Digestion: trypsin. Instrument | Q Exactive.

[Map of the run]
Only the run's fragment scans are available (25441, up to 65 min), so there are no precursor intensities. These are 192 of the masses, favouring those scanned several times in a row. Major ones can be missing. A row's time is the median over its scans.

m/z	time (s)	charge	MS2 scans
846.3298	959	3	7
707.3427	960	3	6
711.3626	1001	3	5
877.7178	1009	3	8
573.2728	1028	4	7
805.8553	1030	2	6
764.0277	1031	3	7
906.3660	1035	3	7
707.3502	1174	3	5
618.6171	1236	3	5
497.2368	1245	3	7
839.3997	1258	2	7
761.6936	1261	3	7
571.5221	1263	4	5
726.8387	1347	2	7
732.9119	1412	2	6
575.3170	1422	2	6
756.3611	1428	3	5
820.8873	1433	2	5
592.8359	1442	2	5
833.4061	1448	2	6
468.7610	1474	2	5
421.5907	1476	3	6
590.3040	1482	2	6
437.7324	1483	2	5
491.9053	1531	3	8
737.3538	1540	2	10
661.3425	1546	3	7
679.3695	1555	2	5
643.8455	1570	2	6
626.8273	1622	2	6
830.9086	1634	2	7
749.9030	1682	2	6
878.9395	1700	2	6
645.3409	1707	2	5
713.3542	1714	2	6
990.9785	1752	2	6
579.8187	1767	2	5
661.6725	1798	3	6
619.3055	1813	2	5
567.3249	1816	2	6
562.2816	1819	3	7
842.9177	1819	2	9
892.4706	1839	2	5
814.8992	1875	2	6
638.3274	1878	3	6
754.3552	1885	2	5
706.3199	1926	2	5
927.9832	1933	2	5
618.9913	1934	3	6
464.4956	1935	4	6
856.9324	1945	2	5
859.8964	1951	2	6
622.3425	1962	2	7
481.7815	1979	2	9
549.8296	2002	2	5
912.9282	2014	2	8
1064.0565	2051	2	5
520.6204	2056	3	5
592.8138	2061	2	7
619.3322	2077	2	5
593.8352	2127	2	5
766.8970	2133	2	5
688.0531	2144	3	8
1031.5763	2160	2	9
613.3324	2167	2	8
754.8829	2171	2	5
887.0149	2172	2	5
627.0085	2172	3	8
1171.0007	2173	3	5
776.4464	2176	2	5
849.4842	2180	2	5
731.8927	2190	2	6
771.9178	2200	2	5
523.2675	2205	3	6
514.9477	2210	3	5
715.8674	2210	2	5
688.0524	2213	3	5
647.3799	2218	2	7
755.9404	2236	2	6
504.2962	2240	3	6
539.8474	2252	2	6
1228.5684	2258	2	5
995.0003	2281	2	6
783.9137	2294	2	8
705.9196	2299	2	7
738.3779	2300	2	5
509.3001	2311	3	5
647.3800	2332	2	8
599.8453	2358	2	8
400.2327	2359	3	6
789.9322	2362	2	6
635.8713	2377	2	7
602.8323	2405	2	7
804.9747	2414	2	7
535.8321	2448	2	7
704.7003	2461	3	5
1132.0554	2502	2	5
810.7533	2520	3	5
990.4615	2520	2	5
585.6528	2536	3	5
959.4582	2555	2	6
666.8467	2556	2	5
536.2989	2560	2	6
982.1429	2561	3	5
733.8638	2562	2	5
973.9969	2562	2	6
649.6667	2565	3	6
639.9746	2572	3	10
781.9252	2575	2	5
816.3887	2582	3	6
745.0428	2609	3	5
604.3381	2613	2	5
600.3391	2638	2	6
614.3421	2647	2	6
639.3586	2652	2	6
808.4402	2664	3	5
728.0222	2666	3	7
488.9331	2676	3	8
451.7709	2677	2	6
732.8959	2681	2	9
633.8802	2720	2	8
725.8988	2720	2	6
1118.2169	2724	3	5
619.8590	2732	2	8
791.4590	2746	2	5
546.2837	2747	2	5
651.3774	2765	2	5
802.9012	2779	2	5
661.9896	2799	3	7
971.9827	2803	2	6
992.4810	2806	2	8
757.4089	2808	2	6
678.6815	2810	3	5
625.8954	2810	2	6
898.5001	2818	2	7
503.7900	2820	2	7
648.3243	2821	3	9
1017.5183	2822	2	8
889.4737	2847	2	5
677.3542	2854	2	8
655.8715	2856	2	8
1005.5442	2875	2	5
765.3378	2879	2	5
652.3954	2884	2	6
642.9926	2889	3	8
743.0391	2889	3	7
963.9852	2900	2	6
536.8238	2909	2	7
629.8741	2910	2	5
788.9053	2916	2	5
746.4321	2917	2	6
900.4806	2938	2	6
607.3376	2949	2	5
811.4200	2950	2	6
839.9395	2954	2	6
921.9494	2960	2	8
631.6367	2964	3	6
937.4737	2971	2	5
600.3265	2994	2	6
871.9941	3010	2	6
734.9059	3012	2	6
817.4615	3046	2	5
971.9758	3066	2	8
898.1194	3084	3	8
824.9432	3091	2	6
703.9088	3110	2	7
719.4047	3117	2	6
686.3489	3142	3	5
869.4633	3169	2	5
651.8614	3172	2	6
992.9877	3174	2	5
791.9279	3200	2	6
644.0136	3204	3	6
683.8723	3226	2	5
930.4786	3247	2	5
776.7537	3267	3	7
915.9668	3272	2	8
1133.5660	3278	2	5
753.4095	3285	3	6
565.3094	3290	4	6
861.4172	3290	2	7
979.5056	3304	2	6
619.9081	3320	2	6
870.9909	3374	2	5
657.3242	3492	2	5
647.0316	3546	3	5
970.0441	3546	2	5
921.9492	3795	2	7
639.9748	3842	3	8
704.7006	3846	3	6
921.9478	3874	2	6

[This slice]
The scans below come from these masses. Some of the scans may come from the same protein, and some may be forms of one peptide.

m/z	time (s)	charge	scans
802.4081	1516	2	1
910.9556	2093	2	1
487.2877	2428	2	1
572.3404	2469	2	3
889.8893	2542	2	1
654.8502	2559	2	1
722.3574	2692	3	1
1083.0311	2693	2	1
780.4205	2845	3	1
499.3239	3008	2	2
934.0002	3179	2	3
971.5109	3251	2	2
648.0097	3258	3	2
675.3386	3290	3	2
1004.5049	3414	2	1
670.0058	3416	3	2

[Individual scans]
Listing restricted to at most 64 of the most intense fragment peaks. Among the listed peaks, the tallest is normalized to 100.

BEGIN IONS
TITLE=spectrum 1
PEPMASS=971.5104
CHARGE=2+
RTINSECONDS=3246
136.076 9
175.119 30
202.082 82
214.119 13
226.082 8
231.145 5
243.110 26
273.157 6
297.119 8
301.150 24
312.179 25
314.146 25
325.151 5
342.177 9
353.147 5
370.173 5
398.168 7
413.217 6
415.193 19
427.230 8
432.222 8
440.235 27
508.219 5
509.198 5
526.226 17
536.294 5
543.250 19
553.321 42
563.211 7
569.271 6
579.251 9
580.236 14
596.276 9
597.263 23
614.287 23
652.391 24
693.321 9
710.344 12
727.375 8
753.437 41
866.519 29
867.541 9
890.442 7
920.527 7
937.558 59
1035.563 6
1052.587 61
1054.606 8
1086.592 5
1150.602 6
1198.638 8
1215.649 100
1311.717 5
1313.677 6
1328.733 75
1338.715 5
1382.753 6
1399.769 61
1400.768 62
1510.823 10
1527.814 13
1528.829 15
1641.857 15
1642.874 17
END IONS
What each peak is: 136.076 immonium Y, 175.119 y1, 202.082 b2, 214.119 int NV, 243.110 int NQ, 273.157 a3, 301.150 b3, 312.179 y2, 314.146 int NQA, 342.177 int VNQ, 398.168 b4-NH3, 413.217 int VNQA, 415.193 b4, 427.230 int NQAL, 440.235 y3, 526.226 b5-NH3, 536.294 y4-NH3, 543.250 b5, 553.321 y4, 596.276 b6-H2O, 597.263 b6-NH3, 614.287 b6, 652.391 y5, 710.344 b7-NH3, 727.375 b7, 753.437 y6, 866.519 y7, 890.442 b8, 920.527 y8-NH3, 937.558 y8, 1035.563 y9-NH3, 1052.587 y9, 1215.649 y10, 1311.717 y11-NH3, 1328.733 y11, 1382.753 y12-NH3, 1399.769 y12, 1400.768 y12 iso1, 1527.814 y13, 1528.829 y13 iso1, 1641.857 y14, 1642.874 y14 iso1
Best hit: SNVNQALYDALTVLQHR
Confidence in the match: very strong
Runners-up: none

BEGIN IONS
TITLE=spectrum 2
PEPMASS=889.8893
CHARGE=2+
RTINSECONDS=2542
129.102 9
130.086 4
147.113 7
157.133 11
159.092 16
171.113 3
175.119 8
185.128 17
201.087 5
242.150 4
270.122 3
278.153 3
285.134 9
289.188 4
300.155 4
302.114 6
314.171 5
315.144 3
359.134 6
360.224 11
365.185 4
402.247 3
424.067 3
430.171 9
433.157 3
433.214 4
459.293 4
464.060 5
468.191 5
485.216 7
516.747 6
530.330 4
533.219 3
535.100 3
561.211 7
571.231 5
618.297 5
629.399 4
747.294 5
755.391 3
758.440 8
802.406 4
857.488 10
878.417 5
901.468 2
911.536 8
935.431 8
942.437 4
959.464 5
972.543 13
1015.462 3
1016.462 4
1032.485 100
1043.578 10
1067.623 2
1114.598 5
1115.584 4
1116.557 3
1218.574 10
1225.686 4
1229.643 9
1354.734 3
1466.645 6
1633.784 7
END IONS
What each peak is: 159.092 immonium W, 175.119 y1, 302.114 int WD, 315.144 b3, 359.134 int GWD, 430.171 b4, 433.157 int WDM, 433.214 y5, 516.747 y11 2+, 533.219 a5, 561.211 b5, 618.297 y7, 747.294 b6, 878.417 y9, 935.431 y10, 1015.462 y11-NH3, 1016.462 y11-NH3 iso1, 1032.485 y11, 1218.574 y12
Best hit: AGWDMWPGPYGQGGGSR
Confidence in the match: very strong
Runners-up: none

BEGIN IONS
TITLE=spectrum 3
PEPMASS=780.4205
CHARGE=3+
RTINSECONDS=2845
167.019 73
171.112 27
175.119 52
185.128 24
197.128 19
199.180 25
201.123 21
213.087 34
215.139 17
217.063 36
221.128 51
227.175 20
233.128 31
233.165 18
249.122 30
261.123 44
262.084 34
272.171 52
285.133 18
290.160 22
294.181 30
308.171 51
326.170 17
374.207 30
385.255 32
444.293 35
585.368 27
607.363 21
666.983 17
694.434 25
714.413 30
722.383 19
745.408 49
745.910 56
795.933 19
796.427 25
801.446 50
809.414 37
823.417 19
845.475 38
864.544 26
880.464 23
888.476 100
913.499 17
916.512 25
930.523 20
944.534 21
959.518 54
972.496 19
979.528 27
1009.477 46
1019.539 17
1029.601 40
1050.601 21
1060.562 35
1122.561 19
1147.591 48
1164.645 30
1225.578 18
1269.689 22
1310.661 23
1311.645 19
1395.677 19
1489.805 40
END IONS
What each peak is: 175.119 y1, 233.165 a2, 272.171 y2, 385.255 y3, 585.368 y5, 714.413 y6, 801.446 y7, 845.475 b7, 888.476 y8, 959.518 y9, 1029.601 b9, 1060.562 y10, 1147.591 y11, 1310.661 y12
Best hit: IFKDELVLAYSTASSETVLPR
Confidence in the match: very strong
Runners-up: none

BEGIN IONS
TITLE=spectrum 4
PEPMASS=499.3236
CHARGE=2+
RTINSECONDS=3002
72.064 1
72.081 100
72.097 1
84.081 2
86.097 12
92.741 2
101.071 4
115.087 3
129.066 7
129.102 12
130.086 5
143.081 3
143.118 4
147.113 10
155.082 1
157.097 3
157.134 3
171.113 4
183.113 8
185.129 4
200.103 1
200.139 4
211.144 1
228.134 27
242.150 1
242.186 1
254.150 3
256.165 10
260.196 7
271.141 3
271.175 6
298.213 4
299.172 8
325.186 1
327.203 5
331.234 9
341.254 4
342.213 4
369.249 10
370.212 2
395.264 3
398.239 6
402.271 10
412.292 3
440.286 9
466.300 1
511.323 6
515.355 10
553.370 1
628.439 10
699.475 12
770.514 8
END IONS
What each peak is: 72.081 immonium V, 84.081 immonium K-NH3, 86.097 immonium L/I, 101.071 a2, 115.087 int AA-CO, 129.066 b2, 129.102 y1-H2O, 130.086 y1-NH3, 143.081 int AA, 143.118 int VA-CO, 147.113 y1, 157.097 int GV, 157.134 int AL-CO, 171.113 int VA, 185.129 int AL, 200.139 a3, 228.134 b3, 242.150 int VAA, 242.186 y2-H2O, 256.165 int AAL, 260.196 y2, 271.175 a4, 298.213 int ALL, 299.172 b4, 331.234 y3, 342.213 a5, 369.249 int AALL, 370.212 b5, 402.271 y4, 515.355 y5, 628.439 y6, 699.475 y7, 770.514 y8
Best hit: AGVAALLAALK
Confidence in the match: very strong
Runners-up: none

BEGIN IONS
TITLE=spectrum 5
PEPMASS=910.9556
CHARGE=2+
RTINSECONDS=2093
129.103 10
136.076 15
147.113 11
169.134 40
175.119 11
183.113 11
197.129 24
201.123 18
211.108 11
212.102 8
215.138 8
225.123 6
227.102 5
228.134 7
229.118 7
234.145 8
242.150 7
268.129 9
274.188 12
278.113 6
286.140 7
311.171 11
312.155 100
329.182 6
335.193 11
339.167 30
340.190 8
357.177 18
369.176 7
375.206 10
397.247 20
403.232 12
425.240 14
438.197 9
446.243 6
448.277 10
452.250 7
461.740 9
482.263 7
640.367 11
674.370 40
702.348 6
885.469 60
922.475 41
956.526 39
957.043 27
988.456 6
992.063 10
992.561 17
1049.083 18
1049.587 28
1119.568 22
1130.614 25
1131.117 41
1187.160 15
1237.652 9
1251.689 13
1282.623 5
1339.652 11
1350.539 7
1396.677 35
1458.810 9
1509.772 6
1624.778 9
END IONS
What each peak is: 129.103 y1-H2O, 136.076 immonium Y, 147.113 y1, 169.134 a2, 197.129 b2, 201.123 int DI-CO, 212.102 int PN, 215.138 int LT, 227.102 int PE, 228.134 int IGG, 229.118 int DI, 234.145 y2, 278.113 int GGY, 286.140 int DIG, 312.155 b3, 335.193 y3, 397.247 a4, 425.240 b4, 438.197 int PNPE, 448.277 y4, 482.263 b5, 674.370 y6, 702.348 b7, 885.469 y8, 1119.568 y10, 1282.623 y11, 1339.652 y12, 1396.677 y13, 1509.772 y14, 1624.778 y15
Best hit: PVDIGGYYAPNPELTSK
Confidence in the match: very strong
Runners-up: none

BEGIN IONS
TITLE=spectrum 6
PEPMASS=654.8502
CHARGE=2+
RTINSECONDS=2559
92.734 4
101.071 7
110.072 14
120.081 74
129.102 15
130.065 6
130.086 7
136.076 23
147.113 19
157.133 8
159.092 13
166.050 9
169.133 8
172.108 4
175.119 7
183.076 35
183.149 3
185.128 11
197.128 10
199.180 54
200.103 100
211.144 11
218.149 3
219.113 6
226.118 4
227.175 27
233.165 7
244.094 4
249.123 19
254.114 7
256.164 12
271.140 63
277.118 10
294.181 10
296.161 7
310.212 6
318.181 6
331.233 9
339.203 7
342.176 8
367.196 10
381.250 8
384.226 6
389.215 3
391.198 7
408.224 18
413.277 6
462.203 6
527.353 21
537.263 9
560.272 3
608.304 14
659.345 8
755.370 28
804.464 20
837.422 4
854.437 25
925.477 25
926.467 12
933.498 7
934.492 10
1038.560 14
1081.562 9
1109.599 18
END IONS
What each peak is: 101.071 immonium Q, 120.081 immonium F, 129.102 y1-H2O, 130.086 y1-NH3, 147.113 y1, 157.133 int AL-CO, 172.108 a2, 183.076 b2-NH3, 185.128 int AL, 200.103 b2, 219.113 int FA, 244.094 int EN, 254.114 b3-NH3, 256.164 int ALA, 271.140 b3, 294.181 y2, 318.181 int AVF, 367.196 b4-NH3, 384.226 b4, 389.215 int AVFA, 391.198 y3-NH3, 408.224 y3, 537.263 y4, 608.304 y5, 755.370 y6, 854.437 y7, 925.477 y8, 1038.560 y9, 1109.599 y10
Best hit: AQALAVFAENFK
Confidence in the match: very strong
Runners-up: none
Likely interfering peptide: LLFEGGYPVLAK [z=2] - 218.149 y2, 227.175 b2, 331.233 y3, 527.353 y5, 804.464 y8, 933.498 y9

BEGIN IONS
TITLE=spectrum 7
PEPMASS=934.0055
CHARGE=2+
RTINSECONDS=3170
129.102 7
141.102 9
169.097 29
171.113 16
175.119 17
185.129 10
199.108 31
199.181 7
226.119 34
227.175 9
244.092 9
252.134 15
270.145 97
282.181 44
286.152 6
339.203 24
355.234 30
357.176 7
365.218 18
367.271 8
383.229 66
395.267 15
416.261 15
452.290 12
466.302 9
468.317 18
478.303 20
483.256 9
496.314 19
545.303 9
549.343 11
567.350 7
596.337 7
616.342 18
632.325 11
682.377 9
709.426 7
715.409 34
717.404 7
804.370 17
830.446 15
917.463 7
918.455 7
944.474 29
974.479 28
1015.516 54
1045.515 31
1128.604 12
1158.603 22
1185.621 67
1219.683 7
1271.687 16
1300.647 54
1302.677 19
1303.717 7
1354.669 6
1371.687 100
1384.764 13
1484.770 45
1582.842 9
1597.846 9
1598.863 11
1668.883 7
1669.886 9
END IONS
What each peak is: 141.102 int PA-CO, 169.097 int PA, 171.113 a2, 175.119 y1, 185.129 int AL, 199.108 b2, 199.181 int LL-CO, 227.175 int LL, 244.092 int ADG, 252.134 b3-H2O, 270.145 b3, 282.181 int PAL, 355.234 a4, 357.176 int LADG, 365.218 b4-H2O, 383.229 b4, 395.267 int PALL, 416.261 y3, 466.302 int PALLA, 468.317 a5, 478.303 b5-H2O, 496.314 b5, 545.303 y4, 549.343 b6-H2O, 567.350 b6, 616.342 y5, 682.377 b7, 715.409 y6, 944.474 y8, 1015.516 y9, 1128.604 y10, 1185.621 y11, 1300.647 y12, 1354.669 y13-NH3, 1371.687 y13, 1484.770 y14, 1597.846 y15, 1598.863 y15 iso1, 1668.883 y16, 1669.886 y16 iso1
Best hit: TPALLADGLANDVAEQLR
Confidence in the match: strong
Runners-up: none

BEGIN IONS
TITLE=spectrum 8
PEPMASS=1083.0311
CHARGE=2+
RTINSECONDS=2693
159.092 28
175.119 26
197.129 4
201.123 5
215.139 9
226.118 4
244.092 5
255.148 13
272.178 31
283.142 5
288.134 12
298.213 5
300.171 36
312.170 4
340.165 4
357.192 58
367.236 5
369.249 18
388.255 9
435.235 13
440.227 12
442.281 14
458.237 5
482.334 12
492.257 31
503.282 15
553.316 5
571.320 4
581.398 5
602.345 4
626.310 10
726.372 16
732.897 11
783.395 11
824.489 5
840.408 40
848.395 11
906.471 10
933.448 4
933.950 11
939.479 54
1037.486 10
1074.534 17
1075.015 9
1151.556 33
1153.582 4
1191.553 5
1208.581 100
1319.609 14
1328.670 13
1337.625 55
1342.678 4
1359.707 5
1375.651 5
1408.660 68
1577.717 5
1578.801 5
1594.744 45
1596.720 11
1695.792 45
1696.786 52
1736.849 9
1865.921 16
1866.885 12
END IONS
What each peak is: 159.092 immonium W, 175.119 y1, 197.129 int IT-H2O, 215.139 int IT, 272.178 a2, 288.134 int TW, 300.171 b2, 357.192 b3, 435.235 y3, 458.237 int GITW, 492.257 y4, 553.316 b5-H2O, 571.320 b5, 726.372 y6, 783.395 y7, 840.408 y8, 848.395 y16 2+, 933.448 y18 2+, 939.479 y9, 1037.486 y10-NH3, 1074.534 p-NH3 2+, 1151.556 y11, 1191.553 y12-NH3, 1208.581 y12, 1319.609 y13-H2O, 1337.625 y13, 1408.660 y14, 1577.717 y15-NH3, 1594.744 y15, 1695.792 y16, 1696.786 y16 iso1, 1865.921 y18
Best hit: WLGITWAEGPDVGGPHGPYR
Confidence in the match: very strong
Runners-up: none

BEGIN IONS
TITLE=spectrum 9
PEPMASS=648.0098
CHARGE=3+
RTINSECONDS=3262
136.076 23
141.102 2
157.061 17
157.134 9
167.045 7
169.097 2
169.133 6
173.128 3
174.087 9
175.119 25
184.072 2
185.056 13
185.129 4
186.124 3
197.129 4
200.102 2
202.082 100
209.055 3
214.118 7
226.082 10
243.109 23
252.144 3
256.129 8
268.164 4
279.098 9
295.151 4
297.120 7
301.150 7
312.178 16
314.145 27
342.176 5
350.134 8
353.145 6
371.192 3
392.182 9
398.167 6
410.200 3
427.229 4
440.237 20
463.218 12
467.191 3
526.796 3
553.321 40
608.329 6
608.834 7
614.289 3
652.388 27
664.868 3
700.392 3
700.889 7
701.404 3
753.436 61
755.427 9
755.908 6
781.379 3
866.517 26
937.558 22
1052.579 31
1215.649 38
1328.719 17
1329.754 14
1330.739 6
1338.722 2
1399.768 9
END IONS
Same neutral mass as scan 1, at another charge and at about the same time. The peaks in common include that scan's y4, y5, y6, y7, y8, y9, y10 and y12.
What each peak is: 136.076 immonium Y, 157.134 int AL-CO, 174.087 a2, 175.119 y1, 184.072 b2-H2O, 185.056 b2-NH3, 185.129 int AL, 186.124 int NV-CO, 200.102 int QA, 202.082 b2, 214.118 int NV, 243.109 int NQ, 279.098 int YD, 295.151 y2-NH3, 301.150 b3, 312.178 y2, 314.145 int NQA, 342.176 int VNQ, 350.134 int YDA, 392.182 int LYD, 398.167 b4-NH3, 427.229 int NQAL, 440.237 y3, 463.218 int ALYD, 526.796 y9 2+, 553.321 y4, 608.329 y10 2+, 608.834 y10 2+ iso1, 614.289 b6, 652.388 y5, 664.868 y11 2+, 700.392 y12 2+, 753.436 y6, 755.908 y13-NH3 2+, 866.517 y7, 937.558 y8, 1052.579 y9, 1215.649 y10, 1399.768 y12
Best hit: SNVNQALYDALTVLQHR
Confidence in the match: very strong
Runners-up: none

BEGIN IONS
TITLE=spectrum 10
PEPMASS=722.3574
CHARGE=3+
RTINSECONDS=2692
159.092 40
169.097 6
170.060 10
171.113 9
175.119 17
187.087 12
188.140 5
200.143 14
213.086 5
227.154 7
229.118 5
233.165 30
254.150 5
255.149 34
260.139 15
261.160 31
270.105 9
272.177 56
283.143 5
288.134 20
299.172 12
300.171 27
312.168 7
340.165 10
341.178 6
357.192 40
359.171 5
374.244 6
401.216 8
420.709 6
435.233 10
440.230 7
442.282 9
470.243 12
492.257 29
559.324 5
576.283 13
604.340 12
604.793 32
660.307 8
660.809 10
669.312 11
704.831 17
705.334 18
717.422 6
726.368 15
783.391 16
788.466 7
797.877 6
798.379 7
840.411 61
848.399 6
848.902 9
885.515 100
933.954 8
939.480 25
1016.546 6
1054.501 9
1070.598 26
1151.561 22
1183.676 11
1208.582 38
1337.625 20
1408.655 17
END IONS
Same neutral mass as scan 8, in a different charge state and at about the same time. The peaks in common include scan 8's y7, y8, y9, y11, y12, y13, y14 and y16 2+.
What each peak is: 159.092 immonium W, 171.113 int LG, 175.119 y1, 213.086 int PD, 260.139 int TW-CO, 272.177 a2, 288.134 int TW, 300.171 b2, 357.192 b3, 359.171 int TWA, 401.216 int ITW, 420.709 y8 2+, 435.233 y3, 470.243 y9 2+, 492.257 y4, 576.283 y11 2+, 604.793 y12 2+, 660.307 y13-H2O 2+, 660.809 y13-NH3 2+, 669.312 y13 2+, 704.831 y14 2+, 705.334 y14 2+ iso1, 726.368 y6, 783.391 y7, 797.877 y15 2+, 798.379 y15 2+ iso1, 840.411 y8, 848.399 y16 2+, 848.902 y16 2+ iso1, 939.480 y9, 1054.501 y10, 1151.561 y11, 1208.582 y12, 1337.625 y13, 1408.655 y14
Best hit: WLGITWAEGPDVGGPHGPYR
Confidence in the match: very strong
Runners-up: none

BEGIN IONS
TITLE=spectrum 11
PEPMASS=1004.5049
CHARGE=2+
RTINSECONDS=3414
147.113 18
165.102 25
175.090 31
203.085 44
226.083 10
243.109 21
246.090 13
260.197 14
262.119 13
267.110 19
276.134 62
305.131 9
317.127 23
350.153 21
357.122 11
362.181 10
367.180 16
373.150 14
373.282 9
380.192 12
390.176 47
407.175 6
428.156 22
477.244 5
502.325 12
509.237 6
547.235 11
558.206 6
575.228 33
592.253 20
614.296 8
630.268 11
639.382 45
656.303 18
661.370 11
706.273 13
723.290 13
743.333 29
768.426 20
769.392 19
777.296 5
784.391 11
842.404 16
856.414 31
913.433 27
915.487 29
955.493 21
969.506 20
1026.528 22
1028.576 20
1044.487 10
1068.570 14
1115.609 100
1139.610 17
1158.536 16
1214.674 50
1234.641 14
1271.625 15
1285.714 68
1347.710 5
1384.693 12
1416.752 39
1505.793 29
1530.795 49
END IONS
What each peak is: 147.113 y1, 175.090 a2, 203.085 b2, 243.109 int QN, 246.090 int NM, 260.197 y2, 267.110 int EH, 276.134 int FQ, 317.127 int NMA, 350.153 b3, 362.181 int HEL-H2O, 373.282 y3, 380.192 int HEL, 407.175 int MFQ, 502.325 y4, 509.237 int EHEL, 575.228 b5-NH3, 592.253 b5, 639.382 y5, 706.273 b6-NH3, 723.290 b6, 768.426 y6, 915.487 y7, 1028.576 y8, 1115.609 y9, 1214.674 y10, 1285.714 y11, 1416.752 y12, 1530.795 y13
Best hit: AMFQNMAVSLFEHELIK
Confidence in the match: very strong
Runners-up: none
Likely interfering peptide: FNQIGTLTETLEAIQMAK [z=2] - 262.119 b2, 390.176 b3, 661.370 y6, 1234.641 y11, 1347.710 y12, 1505.793 y14

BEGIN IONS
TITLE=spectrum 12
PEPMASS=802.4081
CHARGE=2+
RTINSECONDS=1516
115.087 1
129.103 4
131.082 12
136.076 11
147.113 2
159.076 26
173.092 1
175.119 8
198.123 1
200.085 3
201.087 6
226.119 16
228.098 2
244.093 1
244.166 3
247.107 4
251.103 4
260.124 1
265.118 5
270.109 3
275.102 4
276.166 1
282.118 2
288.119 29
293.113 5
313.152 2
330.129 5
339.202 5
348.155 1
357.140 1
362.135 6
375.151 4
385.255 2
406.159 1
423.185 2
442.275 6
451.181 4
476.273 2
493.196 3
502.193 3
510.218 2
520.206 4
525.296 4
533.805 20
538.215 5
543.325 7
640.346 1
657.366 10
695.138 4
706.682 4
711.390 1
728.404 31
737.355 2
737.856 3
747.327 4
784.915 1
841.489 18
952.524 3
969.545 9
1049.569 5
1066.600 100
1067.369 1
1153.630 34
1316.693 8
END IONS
What each peak is: 131.082 int TG-CO, 136.076 immonium Y, 159.076 int TG, 173.092 b2, 175.119 y1, 198.123 int PQ-CO, 226.119 int PQ, 251.103 int YS, 260.124 a3, 270.109 b3-H2O, 288.119 b3, 313.152 int SPQ, 339.202 int PQI, 348.155 int YSP, 385.255 y3, 423.185 a4, 442.275 y4, 451.181 b4, 476.273 y9-H2O 2+, 510.218 a5, 520.206 b5-H2O, 525.296 y10-NH3 2+, 533.805 y10 2+, 538.215 b5, 543.325 y5, 640.346 y6-NH3, 657.366 y6, 728.404 y7, 841.489 y8, 952.524 y9-NH3, 969.545 y9, 1049.569 y10-NH3, 1066.600 y10, 1153.630 y11, 1316.693 y12
Best hit: TADYSPQIANTGPIR
Confidence in the match: very strong
Runners-up: none

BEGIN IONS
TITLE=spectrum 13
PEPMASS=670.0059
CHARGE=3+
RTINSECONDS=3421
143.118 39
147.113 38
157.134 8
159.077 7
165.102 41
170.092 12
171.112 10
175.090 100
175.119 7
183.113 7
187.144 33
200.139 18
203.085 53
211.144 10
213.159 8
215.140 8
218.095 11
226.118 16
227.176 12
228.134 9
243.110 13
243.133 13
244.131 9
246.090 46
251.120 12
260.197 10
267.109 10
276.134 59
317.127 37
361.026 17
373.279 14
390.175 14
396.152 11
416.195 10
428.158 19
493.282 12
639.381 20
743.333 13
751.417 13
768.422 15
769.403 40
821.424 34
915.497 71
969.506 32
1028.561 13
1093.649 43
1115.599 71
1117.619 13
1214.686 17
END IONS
Same neutral mass as scan 11, at another charge and at about the same time. The peaks in common include that scan's y2, y3, y5, y6, y7, y8, y9 and y10.
What each peak is: 143.118 int AV-CO, 147.113 y1, 171.112 int AV, 175.090 a2, 187.144 y3 2+, 203.085 b2, 215.140 int EL-CO, 218.095 int NM-CO, 227.176 int LI, 243.110 int QN, 243.133 int EL, 246.090 int NM, 260.197 y2, 267.109 int EH, 276.134 int FQ, 317.127 int NMA, 373.279 y3, 390.175 int FQN, 396.152 int EHE, 416.195 int NMAV, 639.381 y5, 768.422 y6, 821.424 y14-NH3 2+, 915.497 y7, 1028.561 y8, 1115.599 y9, 1214.686 y10
Best hit: AMFQNMAVSLFEHELIK
Confidence in the match: very strong
Runners-up: none

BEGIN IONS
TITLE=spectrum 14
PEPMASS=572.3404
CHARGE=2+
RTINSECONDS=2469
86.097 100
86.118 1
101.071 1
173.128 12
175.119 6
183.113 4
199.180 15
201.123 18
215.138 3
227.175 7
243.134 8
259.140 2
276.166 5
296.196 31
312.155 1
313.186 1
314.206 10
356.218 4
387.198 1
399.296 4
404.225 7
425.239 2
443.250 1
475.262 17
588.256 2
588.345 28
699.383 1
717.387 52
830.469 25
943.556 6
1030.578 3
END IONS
What each peak is: 86.097 immonium L/I, 173.128 a2, 175.119 y1, 183.113 b2-H2O, 199.180 int LL-CO, 201.123 b2, 227.175 int LL, 296.196 b3-H2O, 314.206 b3, 699.383 y6-H2O, 717.387 y6, 830.469 y7, 943.556 y8, 1030.578 y9
Best hit: LSLLVENLSR
Confidence in the match: strong
Runners-up: none

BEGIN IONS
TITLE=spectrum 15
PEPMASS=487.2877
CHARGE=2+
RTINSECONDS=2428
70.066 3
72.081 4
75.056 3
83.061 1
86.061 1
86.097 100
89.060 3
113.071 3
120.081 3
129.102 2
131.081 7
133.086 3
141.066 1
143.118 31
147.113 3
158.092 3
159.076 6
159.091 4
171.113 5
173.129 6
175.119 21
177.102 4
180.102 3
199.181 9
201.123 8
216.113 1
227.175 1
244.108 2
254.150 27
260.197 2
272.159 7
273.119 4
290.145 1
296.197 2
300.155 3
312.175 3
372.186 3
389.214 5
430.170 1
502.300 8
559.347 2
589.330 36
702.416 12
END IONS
What each peak is: 72.081 immonium V, 86.097 immonium L/I, 131.081 a2, 141.066 b2-H2O, 158.092 y1-NH3, 159.076 b2, 173.129 int SL-CO, 175.119 y1, 199.181 int LL-CO, 201.123 int SL, 227.175 int LL, 254.150 b3-H2O, 272.159 b3, 273.119 y2-NH3, 290.145 y2, 372.186 y3-NH3, 389.214 y3, 502.300 y4, 589.330 y5, 702.416 y6
Best hit: ASLLSLVDR
Confidence in the match: very strong
Runners-up: none

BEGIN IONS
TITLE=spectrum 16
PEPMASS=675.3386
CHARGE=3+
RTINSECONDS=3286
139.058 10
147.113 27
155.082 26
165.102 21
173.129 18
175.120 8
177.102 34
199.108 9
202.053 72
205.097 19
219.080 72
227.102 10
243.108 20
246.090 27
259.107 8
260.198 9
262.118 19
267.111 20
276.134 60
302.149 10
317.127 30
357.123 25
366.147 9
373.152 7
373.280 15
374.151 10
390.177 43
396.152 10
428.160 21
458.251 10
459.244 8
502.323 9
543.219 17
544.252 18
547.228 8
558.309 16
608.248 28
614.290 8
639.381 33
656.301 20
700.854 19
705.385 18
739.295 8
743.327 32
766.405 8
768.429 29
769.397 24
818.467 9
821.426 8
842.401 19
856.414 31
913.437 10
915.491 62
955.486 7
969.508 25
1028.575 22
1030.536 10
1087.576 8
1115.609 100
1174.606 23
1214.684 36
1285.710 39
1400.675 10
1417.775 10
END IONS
Compared with scan 13, this peptide measures about 16.00 Da heavier. Shared peaks include that scan's y2, y3, y5, y6, y7, y8, y9 and y10. Shifted by that mass: scan 13's b2 to 219.080.
What each peak is: 147.113 y1, 155.082 b2-CH4SO, 219.080 b2, 260.198 y2, 302.149 b3-CH4SO, 317.127 int NMA, 366.147 b3, 373.280 y3, 374.151 int QNM, 390.177 int FQN, 396.152 int EHE, 458.251 y7 2+, 502.323 y4, 543.219 int FEHE, 544.252 b5-CH4SO, 558.309 y9 2+, 608.248 b5, 639.381 y5, 739.295 b6, 768.429 y6, 821.426 y14-NH3 2+, 915.491 y7, 1028.575 y8, 1115.609 y9, 1214.684 y10, 1285.710 y11
Best hit: AM[Oxidation]FQNMAVSLFEHELIK
Confidence in the match: very strong
Runners-up: none
Likely interfering peptide: GFGFITPESGPDLFVHFR [z=3] - 175.120 y1, 205.097 b2, 262.118 b3, 459.244 y3, 705.385 y5, 818.467 y6, 1174.606 y10

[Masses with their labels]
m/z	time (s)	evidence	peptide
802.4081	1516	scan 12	TADYSPQIANTGPIR
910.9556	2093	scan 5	PVDIGGYYAPNPELTSK
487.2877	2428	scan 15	ASLLSLVDR
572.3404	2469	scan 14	LSLLVENLSR
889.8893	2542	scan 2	AGWDMWPGPYGQGGGSR
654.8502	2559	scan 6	AQALAVFAENFK
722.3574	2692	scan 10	WLGITWAEGPDVGGPHGPYR
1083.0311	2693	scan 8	WLGITWAEGPDVGGPHGPYR
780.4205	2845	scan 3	IFKDELVLAYSTASSETVLPR
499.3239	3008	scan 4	AGVAALLAALK
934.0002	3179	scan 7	TPALLADGLANDVAEQLR
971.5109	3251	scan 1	SNVNQALYDALTVLQHR
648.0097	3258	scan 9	SNVNQALYDALTVLQHR
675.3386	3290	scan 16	AM[Oxidation]FQNMAVSLFEHELIK
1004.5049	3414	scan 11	AMFQNMAVSLFEHELIK
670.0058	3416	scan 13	AMFQNMAVSLFEHELIK